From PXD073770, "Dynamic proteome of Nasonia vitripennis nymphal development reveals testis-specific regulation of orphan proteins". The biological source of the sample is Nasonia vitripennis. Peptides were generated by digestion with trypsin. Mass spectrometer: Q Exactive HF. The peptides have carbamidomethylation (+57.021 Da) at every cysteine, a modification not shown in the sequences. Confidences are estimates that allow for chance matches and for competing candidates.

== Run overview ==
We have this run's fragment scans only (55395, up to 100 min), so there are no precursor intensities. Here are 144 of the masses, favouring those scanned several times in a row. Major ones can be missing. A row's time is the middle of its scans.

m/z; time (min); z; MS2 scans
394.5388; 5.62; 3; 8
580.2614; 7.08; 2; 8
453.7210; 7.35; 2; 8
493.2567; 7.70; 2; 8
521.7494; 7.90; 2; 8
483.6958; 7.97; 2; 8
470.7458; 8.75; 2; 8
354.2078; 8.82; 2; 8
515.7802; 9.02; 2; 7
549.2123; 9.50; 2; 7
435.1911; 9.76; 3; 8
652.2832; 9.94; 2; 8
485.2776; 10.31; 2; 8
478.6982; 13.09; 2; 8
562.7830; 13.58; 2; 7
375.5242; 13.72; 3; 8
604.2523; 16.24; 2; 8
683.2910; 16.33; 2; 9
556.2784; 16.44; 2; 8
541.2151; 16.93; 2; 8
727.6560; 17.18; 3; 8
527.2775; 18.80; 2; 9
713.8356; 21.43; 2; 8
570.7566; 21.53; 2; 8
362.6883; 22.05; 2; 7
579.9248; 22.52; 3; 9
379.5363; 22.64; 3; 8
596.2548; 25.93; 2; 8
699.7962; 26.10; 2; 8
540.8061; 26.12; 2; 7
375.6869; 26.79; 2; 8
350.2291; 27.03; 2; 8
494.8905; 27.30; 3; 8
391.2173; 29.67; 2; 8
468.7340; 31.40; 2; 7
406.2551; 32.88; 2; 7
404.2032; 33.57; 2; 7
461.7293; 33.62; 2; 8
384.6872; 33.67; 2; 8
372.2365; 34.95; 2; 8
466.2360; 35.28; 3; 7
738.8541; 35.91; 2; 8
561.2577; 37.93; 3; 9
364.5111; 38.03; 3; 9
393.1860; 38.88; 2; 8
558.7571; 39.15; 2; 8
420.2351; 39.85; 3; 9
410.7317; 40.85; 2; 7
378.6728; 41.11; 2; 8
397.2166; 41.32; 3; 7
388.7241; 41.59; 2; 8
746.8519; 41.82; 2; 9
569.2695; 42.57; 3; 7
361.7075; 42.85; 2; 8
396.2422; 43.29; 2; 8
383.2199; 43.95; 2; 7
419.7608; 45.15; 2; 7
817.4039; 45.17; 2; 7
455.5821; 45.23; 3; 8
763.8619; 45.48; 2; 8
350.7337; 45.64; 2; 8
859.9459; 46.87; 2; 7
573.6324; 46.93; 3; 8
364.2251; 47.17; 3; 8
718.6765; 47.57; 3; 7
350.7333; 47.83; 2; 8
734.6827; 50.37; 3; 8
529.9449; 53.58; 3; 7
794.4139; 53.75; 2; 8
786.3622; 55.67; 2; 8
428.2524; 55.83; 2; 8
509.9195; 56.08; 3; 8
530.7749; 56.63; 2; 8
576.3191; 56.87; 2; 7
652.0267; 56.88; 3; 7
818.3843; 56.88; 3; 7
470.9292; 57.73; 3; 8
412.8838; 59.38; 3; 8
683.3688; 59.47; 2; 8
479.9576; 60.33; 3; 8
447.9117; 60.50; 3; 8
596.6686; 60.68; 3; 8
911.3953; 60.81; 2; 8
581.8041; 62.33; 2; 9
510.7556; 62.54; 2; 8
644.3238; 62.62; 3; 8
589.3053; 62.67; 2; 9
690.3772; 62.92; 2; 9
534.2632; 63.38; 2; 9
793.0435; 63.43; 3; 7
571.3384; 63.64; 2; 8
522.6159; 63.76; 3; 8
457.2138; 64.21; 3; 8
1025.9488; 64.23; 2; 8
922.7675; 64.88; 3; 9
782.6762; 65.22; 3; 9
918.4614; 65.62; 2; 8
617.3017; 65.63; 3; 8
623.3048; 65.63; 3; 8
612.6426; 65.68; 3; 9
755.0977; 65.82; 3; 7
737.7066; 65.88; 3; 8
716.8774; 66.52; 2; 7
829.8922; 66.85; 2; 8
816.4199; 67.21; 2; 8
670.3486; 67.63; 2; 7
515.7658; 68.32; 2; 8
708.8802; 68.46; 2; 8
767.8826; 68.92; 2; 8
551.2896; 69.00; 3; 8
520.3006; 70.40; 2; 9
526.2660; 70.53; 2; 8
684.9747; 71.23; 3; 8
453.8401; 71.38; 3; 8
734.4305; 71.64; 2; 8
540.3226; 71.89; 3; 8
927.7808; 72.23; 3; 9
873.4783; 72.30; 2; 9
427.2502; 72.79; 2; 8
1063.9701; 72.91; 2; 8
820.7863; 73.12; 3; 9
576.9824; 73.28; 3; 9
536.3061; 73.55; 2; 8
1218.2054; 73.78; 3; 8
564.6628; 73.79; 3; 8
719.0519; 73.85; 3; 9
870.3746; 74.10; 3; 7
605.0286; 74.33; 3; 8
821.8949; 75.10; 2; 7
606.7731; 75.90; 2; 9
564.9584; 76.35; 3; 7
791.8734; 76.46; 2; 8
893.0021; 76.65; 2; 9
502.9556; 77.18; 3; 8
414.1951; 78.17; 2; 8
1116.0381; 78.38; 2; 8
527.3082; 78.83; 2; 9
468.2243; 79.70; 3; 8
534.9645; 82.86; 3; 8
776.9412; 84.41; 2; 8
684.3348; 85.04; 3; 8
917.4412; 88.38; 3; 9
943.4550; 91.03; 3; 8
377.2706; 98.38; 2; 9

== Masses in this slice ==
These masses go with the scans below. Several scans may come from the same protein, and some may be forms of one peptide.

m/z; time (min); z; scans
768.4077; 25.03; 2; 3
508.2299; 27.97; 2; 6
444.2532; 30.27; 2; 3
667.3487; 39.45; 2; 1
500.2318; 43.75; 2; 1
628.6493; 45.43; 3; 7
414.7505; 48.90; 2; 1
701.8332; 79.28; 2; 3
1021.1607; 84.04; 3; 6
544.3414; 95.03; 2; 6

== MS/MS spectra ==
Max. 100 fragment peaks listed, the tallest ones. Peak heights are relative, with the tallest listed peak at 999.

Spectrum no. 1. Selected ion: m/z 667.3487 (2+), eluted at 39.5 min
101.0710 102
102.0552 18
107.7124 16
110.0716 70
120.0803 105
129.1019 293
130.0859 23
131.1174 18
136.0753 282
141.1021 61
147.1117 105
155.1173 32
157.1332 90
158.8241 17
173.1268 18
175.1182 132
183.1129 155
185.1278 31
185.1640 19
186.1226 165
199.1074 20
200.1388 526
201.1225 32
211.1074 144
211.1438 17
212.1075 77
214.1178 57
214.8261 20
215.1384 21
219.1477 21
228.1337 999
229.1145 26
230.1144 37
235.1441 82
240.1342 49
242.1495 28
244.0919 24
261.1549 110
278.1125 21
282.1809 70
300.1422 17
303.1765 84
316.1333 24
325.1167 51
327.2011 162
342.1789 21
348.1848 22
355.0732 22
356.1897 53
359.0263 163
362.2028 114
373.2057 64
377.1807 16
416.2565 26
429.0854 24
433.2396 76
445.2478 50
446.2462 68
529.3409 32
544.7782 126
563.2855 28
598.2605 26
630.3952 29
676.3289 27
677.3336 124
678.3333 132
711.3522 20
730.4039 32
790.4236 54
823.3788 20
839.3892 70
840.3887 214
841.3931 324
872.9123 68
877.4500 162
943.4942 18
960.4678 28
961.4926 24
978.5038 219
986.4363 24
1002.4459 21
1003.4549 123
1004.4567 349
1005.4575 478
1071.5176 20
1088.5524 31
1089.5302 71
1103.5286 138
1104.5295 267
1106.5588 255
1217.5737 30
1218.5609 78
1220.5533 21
What it could be:
#1 NIQTSCTLIQR (confidence 99%)
From: AH domain-containing protein (100121464, A0A7M7G5P6)
Peak identities: 101.0710: immonium Q; 175.1182: y1; 200.1388: a2; 211.1074: b2-NH3; 228.1337: b2; 303.1765: y2; 356.1897: b3; 416.2565: y3; 529.3409: y4; 544.7782: y9-H2O++; 630.3952: y5; 790.4236: y6; 877.4500: y7; 961.4926: y8-NH3; 978.5038: y8; 1088.5524: y9-H2O; 1089.5302: y9-NH3; 1106.5588: y9

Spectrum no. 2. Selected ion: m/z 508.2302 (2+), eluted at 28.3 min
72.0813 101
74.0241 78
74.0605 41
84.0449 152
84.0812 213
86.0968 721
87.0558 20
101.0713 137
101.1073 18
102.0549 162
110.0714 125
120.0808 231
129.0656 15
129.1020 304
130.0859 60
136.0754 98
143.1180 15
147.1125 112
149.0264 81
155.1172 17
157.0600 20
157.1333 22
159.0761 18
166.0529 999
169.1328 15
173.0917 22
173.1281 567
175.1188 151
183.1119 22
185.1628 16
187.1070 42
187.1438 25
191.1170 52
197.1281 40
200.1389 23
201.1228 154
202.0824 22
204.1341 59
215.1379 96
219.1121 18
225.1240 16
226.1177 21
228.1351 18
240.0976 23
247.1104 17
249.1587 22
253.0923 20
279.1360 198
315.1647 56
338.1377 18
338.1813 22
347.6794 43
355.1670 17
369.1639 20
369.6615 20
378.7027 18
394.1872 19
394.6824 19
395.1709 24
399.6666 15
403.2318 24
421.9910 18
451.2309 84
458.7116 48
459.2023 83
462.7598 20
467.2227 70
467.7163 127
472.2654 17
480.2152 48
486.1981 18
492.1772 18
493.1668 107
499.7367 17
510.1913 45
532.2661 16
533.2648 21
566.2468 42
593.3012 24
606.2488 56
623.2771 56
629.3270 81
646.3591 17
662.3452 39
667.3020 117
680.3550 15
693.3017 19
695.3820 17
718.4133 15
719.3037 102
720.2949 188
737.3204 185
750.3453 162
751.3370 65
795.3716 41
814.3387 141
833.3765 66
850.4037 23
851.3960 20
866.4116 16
What it could be:
#1 QEHDLNIM(+15.99) (confidence 98%)
From: Uncharacterized protein (100118565, A0A7M6UW47)
Peak identities: 84.0449: immonium E-H2O; 86.0968: immonium L/I; 87.0558: immonium N; 101.0713: a1; 102.0549: immonium E; 110.0714: immonium H; 166.0529: y1; 215.1379: y2-CH4SO; 240.0976: b2-H2O; 279.1360: y2; 369.1639: b6++; 395.1709: b3; 493.1668: b4-NH3; 510.1913: b4; 606.2488: b5-NH3; 623.2771: b5; 719.3037: b6-H2O; 720.2949: b6-NH3; 737.3204: b6; 833.3765: b7-NH3; 850.4037: b7

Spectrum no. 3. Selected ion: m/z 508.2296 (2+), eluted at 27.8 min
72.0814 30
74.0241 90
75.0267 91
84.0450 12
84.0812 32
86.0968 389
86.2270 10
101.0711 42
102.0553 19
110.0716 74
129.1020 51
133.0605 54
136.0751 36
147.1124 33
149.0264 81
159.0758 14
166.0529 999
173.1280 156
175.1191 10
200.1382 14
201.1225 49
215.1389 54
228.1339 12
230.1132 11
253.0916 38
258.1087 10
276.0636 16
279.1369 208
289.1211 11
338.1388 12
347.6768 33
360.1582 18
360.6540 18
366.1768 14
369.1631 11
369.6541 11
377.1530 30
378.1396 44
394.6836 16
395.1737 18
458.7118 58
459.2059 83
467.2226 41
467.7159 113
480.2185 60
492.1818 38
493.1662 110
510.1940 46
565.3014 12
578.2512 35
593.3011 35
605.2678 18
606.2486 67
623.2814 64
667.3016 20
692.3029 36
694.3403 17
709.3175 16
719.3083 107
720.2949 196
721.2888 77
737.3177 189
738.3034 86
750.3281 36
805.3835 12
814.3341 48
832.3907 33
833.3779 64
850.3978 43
Same precursor as scan 2 and at about the same time. The peaks in common include that scan's b3, b4, b5, b6, b6++, b7, y1 and y2.
What it could be:
#1 QEHDLNIM(+15.99) (confidence 99%)
From: Uncharacterized protein (100118565, A0A7M6UW47)
Peak identities: 84.0450: immonium E-H2O; 86.0968: immonium L/I; 101.0711: a1; 102.0553: immonium E; 110.0716: immonium H; 166.0529: y1; 200.1382: int LN-CO; 215.1389: y2-CH4SO; 228.1339: int LN; 230.1132: a2; 253.0916: int HD; 258.1087: b2; 279.1369: y2; 360.1582: b6-H2O++; 360.6540: b6-NH3++; 366.1768: int HDL; 369.1631: b6++; 377.1530: b3-H2O; 378.1396: b3-NH3; 395.1737: b3; 480.2185: int HDLN; 492.1818: b4-H2O; 493.1662: b4-NH3; 510.1940: b4; 605.2678: b5-H2O; 606.2486: b5-NH3; 623.2814: b5; 719.3083: b6-H2O; 720.2949: b6-NH3; 737.3177: b6; 832.3907: b7-H2O; 833.3779: b7-NH3; 850.3978: b7

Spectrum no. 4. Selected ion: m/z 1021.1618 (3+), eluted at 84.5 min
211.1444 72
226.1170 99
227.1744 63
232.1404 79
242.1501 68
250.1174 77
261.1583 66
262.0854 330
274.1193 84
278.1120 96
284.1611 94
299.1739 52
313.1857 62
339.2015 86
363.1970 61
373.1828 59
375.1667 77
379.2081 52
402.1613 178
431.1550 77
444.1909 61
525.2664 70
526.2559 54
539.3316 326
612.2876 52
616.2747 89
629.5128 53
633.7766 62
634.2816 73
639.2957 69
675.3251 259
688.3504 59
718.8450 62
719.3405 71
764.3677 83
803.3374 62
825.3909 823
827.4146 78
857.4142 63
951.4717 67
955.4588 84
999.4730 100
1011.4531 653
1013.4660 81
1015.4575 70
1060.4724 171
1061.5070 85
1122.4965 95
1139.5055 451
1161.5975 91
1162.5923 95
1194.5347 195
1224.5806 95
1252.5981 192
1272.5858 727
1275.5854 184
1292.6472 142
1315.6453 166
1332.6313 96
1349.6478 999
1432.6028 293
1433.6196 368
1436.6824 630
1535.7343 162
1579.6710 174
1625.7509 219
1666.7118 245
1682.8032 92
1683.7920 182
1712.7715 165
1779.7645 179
What it could be:
#1 GKPEGM(+15.99)PFQMFIFVSPIQGEPMAYTSR (confidence 80%)
#2 GKPEGMPFQM(+15.99)FIFVSPIQGEPMAYTSR (confidence 10%)
From: Uncharacterized protein (100118565, A0A7M6UW47)
Peak identities for the first candidate: 211.1444: int PI; 226.1170: b5-H2O++; 242.1501: int IQ; 261.1583: int FI; 284.1611: int VSP; 339.2015: int PIQ; 363.1970: y3; 373.1828: int PFQ; 431.1550: int PEGM(+15.99); 525.2664: int PIQGE; 526.2559: y4; 616.2747: b6; 633.7766: b11++; 634.2816: b11++ isotope; 675.3251: y12++; 718.8450: y13++; 719.3405: y13++ isotope; 825.3909: y7; 1011.4531: y9; 1122.4965: y10-NH3; 1139.5055: y10; 1224.5806: b22-NH3++; 1252.5981: y11; 1315.6453: b12-CH4SO; 1332.6313: y12-NH3; 1349.6478: y12; 1436.6824: y13; 1535.7343: y14; 1682.8032: y15

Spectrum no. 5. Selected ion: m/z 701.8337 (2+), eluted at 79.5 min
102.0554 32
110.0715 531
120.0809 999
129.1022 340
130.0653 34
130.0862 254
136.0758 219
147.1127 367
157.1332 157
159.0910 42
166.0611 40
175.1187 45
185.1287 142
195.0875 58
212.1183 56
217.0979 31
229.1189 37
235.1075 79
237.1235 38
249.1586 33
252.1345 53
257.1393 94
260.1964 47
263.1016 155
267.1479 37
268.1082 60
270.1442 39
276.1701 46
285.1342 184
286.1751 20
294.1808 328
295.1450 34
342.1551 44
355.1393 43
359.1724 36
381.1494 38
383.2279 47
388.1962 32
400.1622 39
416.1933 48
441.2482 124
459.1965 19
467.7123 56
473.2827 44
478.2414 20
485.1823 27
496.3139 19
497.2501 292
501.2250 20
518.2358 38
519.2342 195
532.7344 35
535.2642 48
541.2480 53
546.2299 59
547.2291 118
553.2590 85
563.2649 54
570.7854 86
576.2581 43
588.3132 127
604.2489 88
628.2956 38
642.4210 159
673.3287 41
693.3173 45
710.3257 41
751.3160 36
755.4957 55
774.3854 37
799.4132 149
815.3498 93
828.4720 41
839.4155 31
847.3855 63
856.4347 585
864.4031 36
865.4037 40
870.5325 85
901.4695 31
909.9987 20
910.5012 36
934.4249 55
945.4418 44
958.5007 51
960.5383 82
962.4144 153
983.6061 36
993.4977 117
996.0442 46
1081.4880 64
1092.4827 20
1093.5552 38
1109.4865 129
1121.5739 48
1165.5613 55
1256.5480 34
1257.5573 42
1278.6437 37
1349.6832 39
What it could be:
#1 FDFHGPNFFFK (confidence 99%)
From: Uncharacterized protein (100118565, A0A7M6UW47)
Peak identities: 110.0715: immonium H; 120.0809: immonium F; 129.1022: y1-H2O; 130.0862: y1-NH3; 147.1127: y1; 195.0875: int HG; 235.1075: a2; 257.1393: int FH-CO; 263.1016: b2; 267.1479: int FF-CO; 276.1701: y2-H2O; 285.1342: int FH; 294.1808: y2; 295.1450: int FF; 342.1551: b6-H2O++; 359.1724: int PNF; 400.1622: int DFH; 416.1933: int GPNF; 441.2482: y3; 497.2501: y8++; 519.2342: a4; 547.2291: b4; 570.7854: y9++; 576.2581: a5; 588.3132: y4; 604.2489: b5; 628.2956: y10++; 693.3173: p-NH3++; 799.4132: y6; 815.3498: b7; 839.4155: y7-NH3; 856.4347: y7; 934.4249: a8; 962.4144: b8; 993.4977: y8; 1081.4880: a9; 1109.4865: b9; 1256.5480: b10; 1257.5573: b10 isotope

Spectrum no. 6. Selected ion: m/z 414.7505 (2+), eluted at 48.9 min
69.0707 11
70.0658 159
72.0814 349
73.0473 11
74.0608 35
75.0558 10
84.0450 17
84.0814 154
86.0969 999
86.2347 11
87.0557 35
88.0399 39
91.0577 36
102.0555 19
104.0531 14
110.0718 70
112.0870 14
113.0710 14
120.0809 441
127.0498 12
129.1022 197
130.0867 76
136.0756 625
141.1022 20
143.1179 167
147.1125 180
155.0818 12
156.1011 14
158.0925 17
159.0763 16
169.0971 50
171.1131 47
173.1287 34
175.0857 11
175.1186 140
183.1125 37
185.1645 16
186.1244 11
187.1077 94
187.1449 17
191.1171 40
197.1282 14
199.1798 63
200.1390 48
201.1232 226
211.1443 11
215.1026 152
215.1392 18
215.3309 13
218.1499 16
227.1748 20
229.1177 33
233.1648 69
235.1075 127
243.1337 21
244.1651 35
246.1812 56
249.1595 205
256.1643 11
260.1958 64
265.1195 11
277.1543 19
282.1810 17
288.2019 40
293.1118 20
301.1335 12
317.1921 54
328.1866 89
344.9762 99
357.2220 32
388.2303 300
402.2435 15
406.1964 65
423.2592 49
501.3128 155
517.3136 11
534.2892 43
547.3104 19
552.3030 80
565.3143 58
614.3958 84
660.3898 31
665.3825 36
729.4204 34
What it could be:
#1 VDLLAAAR (confidence 99%)
From: AH domain-containing protein (100121464, A0A7M7G5P6)
Peak identities: 72.0814: immonium V; 86.0969: immonium L/I; 88.0399: immonium D; 112.0870: immonium R-NH3; 158.0925: y1-NH3; 175.1186: y1; 187.1077: a2; 215.1026: b2; 256.1643: int LAA; 317.1921: y3; 328.1866: b3; 388.2303: y4; 423.2592: b4-H2O; 501.3128: y5; 614.3958: y6; 729.4204: y7

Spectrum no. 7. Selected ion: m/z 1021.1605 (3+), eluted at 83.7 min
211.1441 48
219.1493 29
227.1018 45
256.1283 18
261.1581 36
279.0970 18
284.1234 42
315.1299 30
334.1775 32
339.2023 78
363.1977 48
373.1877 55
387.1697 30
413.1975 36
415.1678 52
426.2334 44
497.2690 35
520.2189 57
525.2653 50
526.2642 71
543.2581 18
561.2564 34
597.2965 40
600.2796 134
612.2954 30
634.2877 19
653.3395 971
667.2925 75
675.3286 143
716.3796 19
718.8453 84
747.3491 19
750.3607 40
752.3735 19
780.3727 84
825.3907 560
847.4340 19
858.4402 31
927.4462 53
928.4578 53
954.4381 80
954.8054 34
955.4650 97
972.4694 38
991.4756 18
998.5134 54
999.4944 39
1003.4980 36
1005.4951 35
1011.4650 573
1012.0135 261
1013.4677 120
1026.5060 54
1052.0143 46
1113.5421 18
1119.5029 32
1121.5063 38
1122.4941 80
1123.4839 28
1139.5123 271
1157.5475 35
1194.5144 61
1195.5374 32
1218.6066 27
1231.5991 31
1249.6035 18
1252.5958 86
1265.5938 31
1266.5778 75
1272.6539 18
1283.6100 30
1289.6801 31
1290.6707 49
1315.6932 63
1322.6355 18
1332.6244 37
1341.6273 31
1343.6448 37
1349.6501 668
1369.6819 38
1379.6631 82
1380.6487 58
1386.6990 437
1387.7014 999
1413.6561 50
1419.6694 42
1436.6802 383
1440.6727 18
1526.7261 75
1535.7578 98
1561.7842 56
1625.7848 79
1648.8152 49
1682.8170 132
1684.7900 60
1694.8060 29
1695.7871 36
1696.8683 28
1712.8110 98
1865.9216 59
What it could be:
#1 GKPEGMPFQM(+15.99)FIFVSPIQGEPMAYTSR (confidence 99%)
From: Uncharacterized protein (100118565, A0A7M6UW47)
Peak identities: 211.1441: int PI; 227.1018: int PE; 261.1581: int FI; 284.1234: int PEG; 315.1299: int QGE; 334.1775: int FVS; 339.2023: int PIQ; 363.1977: y3; 373.1877: int PFQ; 413.1975: y7++; 426.2334: int SPIQ; 520.2189: int PFQM(+15.99); 525.2653: int PIQGE; 526.2642: y4; 561.2564: y10-H2O++; 597.2965: y5; 600.2796: b6; 667.2925: int PFQM(+15.99)F; 675.3286: y12++; 718.8453: y13++; 780.3727: int PFQM(+15.99)FI; 825.3907: y7; 954.4381: y8; 972.4694: b9; 1011.4650: y9; 1119.5029: b10; 1121.5063: y10-H2O; 1122.4941: y10-NH3; 1139.5123: y10; 1231.5991: y21++; 1252.5958: y11; 1266.5778: b11; 1332.6244: y12-NH3; 1341.6273: b24-NH3++; 1349.6501: y12; 1379.6631: b12; 1419.6694: y13-NH3; 1436.6802: y13; 1526.7261: b13; 1535.7578: y14; 1561.7842: b14-CH4SO; 1625.7848: b14; 1648.8152: b15-CH4SO; 1682.8170: y15; 1694.8060: b15-H2O; 1695.7871: b15-NH3; 1712.8110: b15

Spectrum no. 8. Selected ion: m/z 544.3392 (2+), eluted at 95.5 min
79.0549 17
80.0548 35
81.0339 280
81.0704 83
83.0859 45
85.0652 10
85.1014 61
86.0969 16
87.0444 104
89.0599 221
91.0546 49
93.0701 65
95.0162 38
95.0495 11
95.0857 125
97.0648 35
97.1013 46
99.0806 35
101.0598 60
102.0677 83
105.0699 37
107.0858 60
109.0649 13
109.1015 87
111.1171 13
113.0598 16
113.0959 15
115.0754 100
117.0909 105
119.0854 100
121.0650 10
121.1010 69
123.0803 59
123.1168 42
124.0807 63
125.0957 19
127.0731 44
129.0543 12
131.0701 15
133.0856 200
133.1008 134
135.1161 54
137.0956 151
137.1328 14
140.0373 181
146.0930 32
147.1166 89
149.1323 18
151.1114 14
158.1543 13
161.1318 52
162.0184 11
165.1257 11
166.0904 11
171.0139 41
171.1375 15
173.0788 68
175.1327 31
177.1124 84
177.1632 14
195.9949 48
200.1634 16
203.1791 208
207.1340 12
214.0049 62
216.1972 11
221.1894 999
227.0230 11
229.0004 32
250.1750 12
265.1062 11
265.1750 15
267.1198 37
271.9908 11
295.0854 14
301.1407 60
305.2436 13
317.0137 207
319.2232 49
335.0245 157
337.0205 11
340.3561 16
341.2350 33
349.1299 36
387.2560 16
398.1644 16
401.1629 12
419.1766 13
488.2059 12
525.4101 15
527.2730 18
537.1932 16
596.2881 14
What it could be: no reliable match

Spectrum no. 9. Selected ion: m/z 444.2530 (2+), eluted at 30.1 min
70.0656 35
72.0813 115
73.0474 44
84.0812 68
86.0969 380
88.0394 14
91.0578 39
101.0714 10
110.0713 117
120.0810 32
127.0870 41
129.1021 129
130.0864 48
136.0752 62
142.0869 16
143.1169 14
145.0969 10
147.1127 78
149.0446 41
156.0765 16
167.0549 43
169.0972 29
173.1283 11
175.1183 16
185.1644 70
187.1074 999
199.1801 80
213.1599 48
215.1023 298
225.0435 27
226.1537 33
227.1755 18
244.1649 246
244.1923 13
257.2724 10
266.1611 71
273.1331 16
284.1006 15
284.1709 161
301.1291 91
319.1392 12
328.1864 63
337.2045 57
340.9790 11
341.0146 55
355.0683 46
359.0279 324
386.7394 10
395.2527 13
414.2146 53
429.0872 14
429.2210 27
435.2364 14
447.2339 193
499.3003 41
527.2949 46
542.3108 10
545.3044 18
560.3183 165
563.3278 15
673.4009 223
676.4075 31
What it could be:
#1 DVLIYHK (confidence 99%)
From: Uncharacterized protein (100118565, A0A7M6UW47)
Peak identities: 72.0813: immonium V; 84.0812: immonium K-NH3; 86.0969: immonium L/I; 88.0394: a1; 110.0713: immonium H; 129.1021: y1-H2O; 130.0864: y1-NH3; 136.0752: immonium Y; 147.1127: y1; 185.1644: int VL-CO; 187.1074: a2; 199.1801: int LI-CO; 213.1599: int VL; 215.1023: b2; 227.1755: int LI; 266.1611: y2-H2O; 273.1331: int YH-CO; 284.1709: y2; 301.1291: int YH; 328.1864: b3; 337.2045: y5++; 386.7394: y6++; 414.2146: int IYH; 429.2210: y3-H2O; 447.2339: y3; 527.2949: int LIYH; 542.3108: y4-H2O; 560.3183: y4; 673.4009: y5

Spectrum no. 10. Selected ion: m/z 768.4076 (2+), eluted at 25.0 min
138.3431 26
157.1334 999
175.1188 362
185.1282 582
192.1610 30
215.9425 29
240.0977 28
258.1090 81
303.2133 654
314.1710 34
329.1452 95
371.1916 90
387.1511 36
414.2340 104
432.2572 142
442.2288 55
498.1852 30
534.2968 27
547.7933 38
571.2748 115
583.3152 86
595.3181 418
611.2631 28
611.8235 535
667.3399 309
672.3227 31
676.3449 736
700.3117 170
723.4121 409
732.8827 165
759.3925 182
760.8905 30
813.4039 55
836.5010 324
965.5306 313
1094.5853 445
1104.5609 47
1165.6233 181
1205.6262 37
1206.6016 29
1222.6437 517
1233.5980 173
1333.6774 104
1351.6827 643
What it could be:
#1 AIEGAEELKYEKR (confidence 99%)
From: Uncharacterized protein (100118565, A0A7M6UW47)
Peak identities: 157.1334: a2; 175.1188: y1; 185.1282: b2; 240.0977: int EGA-H2O; 258.1090: int EGA; 303.2133: y2; 314.1710: b3; 371.1916: b4; 387.1511: int EGAE; 414.2340: a5; 432.2572: y3; 442.2288: b5; 547.7933: y8++; 571.2748: b6; 583.3152: y9++; 595.3181: y4; 611.8235: y10++; 667.3399: y11-H2O++; 672.3227: a7; 676.3449: y11++; 700.3117: b7; 723.4121: y5; 732.8827: y12++; 759.3925: p-H2O++; 813.4039: b8; 836.5010: y6; 965.5306: y7; 1094.5853: y8; 1104.5609: b10; 1165.6233: y9; 1205.6262: y10-NH3; 1222.6437: y10; 1233.5980: b11; 1333.6774: y11-H2O; 1351.6827: y11

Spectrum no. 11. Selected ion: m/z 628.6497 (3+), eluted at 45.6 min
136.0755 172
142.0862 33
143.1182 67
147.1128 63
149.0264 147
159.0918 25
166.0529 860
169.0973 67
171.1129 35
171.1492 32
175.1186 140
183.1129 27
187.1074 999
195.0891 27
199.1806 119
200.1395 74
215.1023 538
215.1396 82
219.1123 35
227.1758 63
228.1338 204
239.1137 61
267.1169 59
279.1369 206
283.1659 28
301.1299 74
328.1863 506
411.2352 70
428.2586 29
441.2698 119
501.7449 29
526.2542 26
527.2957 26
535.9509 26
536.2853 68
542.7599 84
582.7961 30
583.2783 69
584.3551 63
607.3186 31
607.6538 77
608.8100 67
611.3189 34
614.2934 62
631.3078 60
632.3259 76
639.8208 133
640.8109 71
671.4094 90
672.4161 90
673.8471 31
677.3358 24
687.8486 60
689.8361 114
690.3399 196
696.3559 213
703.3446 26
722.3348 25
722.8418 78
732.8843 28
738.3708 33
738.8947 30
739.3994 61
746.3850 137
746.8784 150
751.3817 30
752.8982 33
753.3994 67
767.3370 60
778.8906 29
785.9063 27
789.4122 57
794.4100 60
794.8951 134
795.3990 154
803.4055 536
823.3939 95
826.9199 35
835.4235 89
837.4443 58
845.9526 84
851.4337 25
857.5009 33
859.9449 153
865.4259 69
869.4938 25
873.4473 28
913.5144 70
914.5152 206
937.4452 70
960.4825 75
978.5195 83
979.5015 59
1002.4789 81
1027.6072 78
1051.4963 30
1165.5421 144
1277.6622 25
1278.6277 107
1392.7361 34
Compared with scan 2, the neutral mass is about 868.48 Da heavier. Recurring here: scan 2's y1 and y2. Moved by the same mass, divided by the ion's charge: scan 2's b6++ to 803.4055 (b13++ here).
What it could be:
#1 DVLIYHKQEHDLNIM(+15.99) (confidence 99%)
From: Uncharacterized protein (100118565, A0A7M6UW47)
Peak identities: 136.0755: immonium Y; 166.0529: y1; 187.1074: a2; 199.1806: int LI-CO; 200.1395: int LN-CO; 215.1023: b2; 215.1396: y2-CH4SO; 227.1758: int LI; 228.1338: int LN; 279.1369: y2; 301.1299: int YH; 328.1863: b3; 441.2698: b4; 527.2957: int LIYH; 607.3186: p-CH4SO+++; 608.8100: y10-CH4SO++; 632.3259: b10++; 640.8109: y10++; 689.8361: b11++; 690.3399: y11-CH4SO++; 722.3348: y11++; 746.3850: b12++; 746.8784: y12-CH4SO++; 778.8906: y12++; 794.4100: b13-H2O++; 794.8951: b13-NH3++; 795.3990: b13-NH3++ isotope; 803.4055: b13++; 823.3939: y7-CH4SO; 826.9199: y13-NH3++; 835.4235: y13++; 851.4337: b14-NH3++; 859.9449: b14++; 869.4938: b7

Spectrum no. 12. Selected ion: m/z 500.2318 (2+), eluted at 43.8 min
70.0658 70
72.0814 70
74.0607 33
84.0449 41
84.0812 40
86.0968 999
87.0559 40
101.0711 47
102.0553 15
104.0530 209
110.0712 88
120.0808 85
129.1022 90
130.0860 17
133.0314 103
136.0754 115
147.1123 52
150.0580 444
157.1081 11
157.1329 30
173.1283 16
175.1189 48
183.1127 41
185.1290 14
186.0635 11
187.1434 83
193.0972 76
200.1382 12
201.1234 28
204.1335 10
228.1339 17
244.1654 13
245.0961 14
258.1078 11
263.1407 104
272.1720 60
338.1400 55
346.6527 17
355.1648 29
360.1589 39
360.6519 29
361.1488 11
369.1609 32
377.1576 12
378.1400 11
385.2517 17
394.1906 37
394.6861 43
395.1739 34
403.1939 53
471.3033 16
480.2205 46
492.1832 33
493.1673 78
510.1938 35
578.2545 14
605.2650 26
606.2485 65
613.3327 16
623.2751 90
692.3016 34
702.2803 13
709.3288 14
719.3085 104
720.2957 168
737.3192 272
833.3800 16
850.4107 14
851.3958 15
Against scan 3, this peptide measures about 16.00 Da lighter. The peaks in common include that scan's b2, b3, b4, b5, b6, b6++ and b7. Moved by the same mass: that scan's y1 to 150.0580, y2 to 263.1407.
What it could be:
#1 QEHDLNIM (confidence 99%)
From: Uncharacterized protein (100118565, A0A7M6UW47)
Peak identities: 84.0449: immonium E-H2O; 86.0968: immonium L/I; 87.0559: immonium N; 101.0711: a1; 102.0553: immonium E; 104.0530: immonium M; 110.0712: immonium H; 150.0580: y1; 200.1382: int LN-CO; 228.1339: int LN; 258.1078: b2; 263.1407: y2; 360.1589: y3-NH3; 360.6519: b6-NH3++; 369.1609: b6++; 377.1576: b3-H2O; 378.1400: b3-NH3; 395.1739: b3; 480.2205: int HDLN; 492.1832: b4-H2O; 493.1673: b4-NH3; 510.1938: b4; 605.2650: b5-H2O; 606.2485: b5-NH3; 623.2751: b5; 709.3288: a6; 719.3085: b6-H2O; 720.2957: b6-NH3; 737.3192: b6; 833.3800: b7-NH3; 850.4107: b7

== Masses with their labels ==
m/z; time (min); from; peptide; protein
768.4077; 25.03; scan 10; AIEGAEELKYEKR; Uncharacterized protein (A0A7M6UW47)
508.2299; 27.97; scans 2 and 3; QEHDLNIM(+15.99); Uncharacterized protein (A0A7M6UW47)
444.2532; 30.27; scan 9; DVLIYHK; Uncharacterized protein (A0A7M6UW47)
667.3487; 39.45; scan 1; NIQTSCTLIQR; AH domain-containing protein (A0A7M7G5P6)
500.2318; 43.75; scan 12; QEHDLNIM; Uncharacterized protein (A0A7M6UW47)
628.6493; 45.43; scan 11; DVLIYHKQEHDLNIM(+15.99); Uncharacterized protein (A0A7M6UW47)
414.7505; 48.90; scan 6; VDLLAAAR; AH domain-containing protein (A0A7M7G5P6)
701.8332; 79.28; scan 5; FDFHGPNFFFK; Uncharacterized protein (A0A7M6UW47)
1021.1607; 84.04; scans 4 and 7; GKPEGMPFQM(+15.99)FIFVSPIQGEPMAYTSR; Uncharacterized protein (A0A7M6UW47)
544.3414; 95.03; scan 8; unlabelled; -

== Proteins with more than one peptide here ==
- Scans 1 and 6: 2 peptides of AH domain-containing protein (100121464, A0A7M7G5P6). These scans cover residues 40-50 and 191-198 of its 443 residues.
- Scans 2, 3, 4, 5, 7, 9, 10, 11 and 12: 6 peptides of Uncharacterized protein (100118565, A0A7M6UW47). These scans cover residues 583-595, 608-634 and 657-682 of its 683 residues.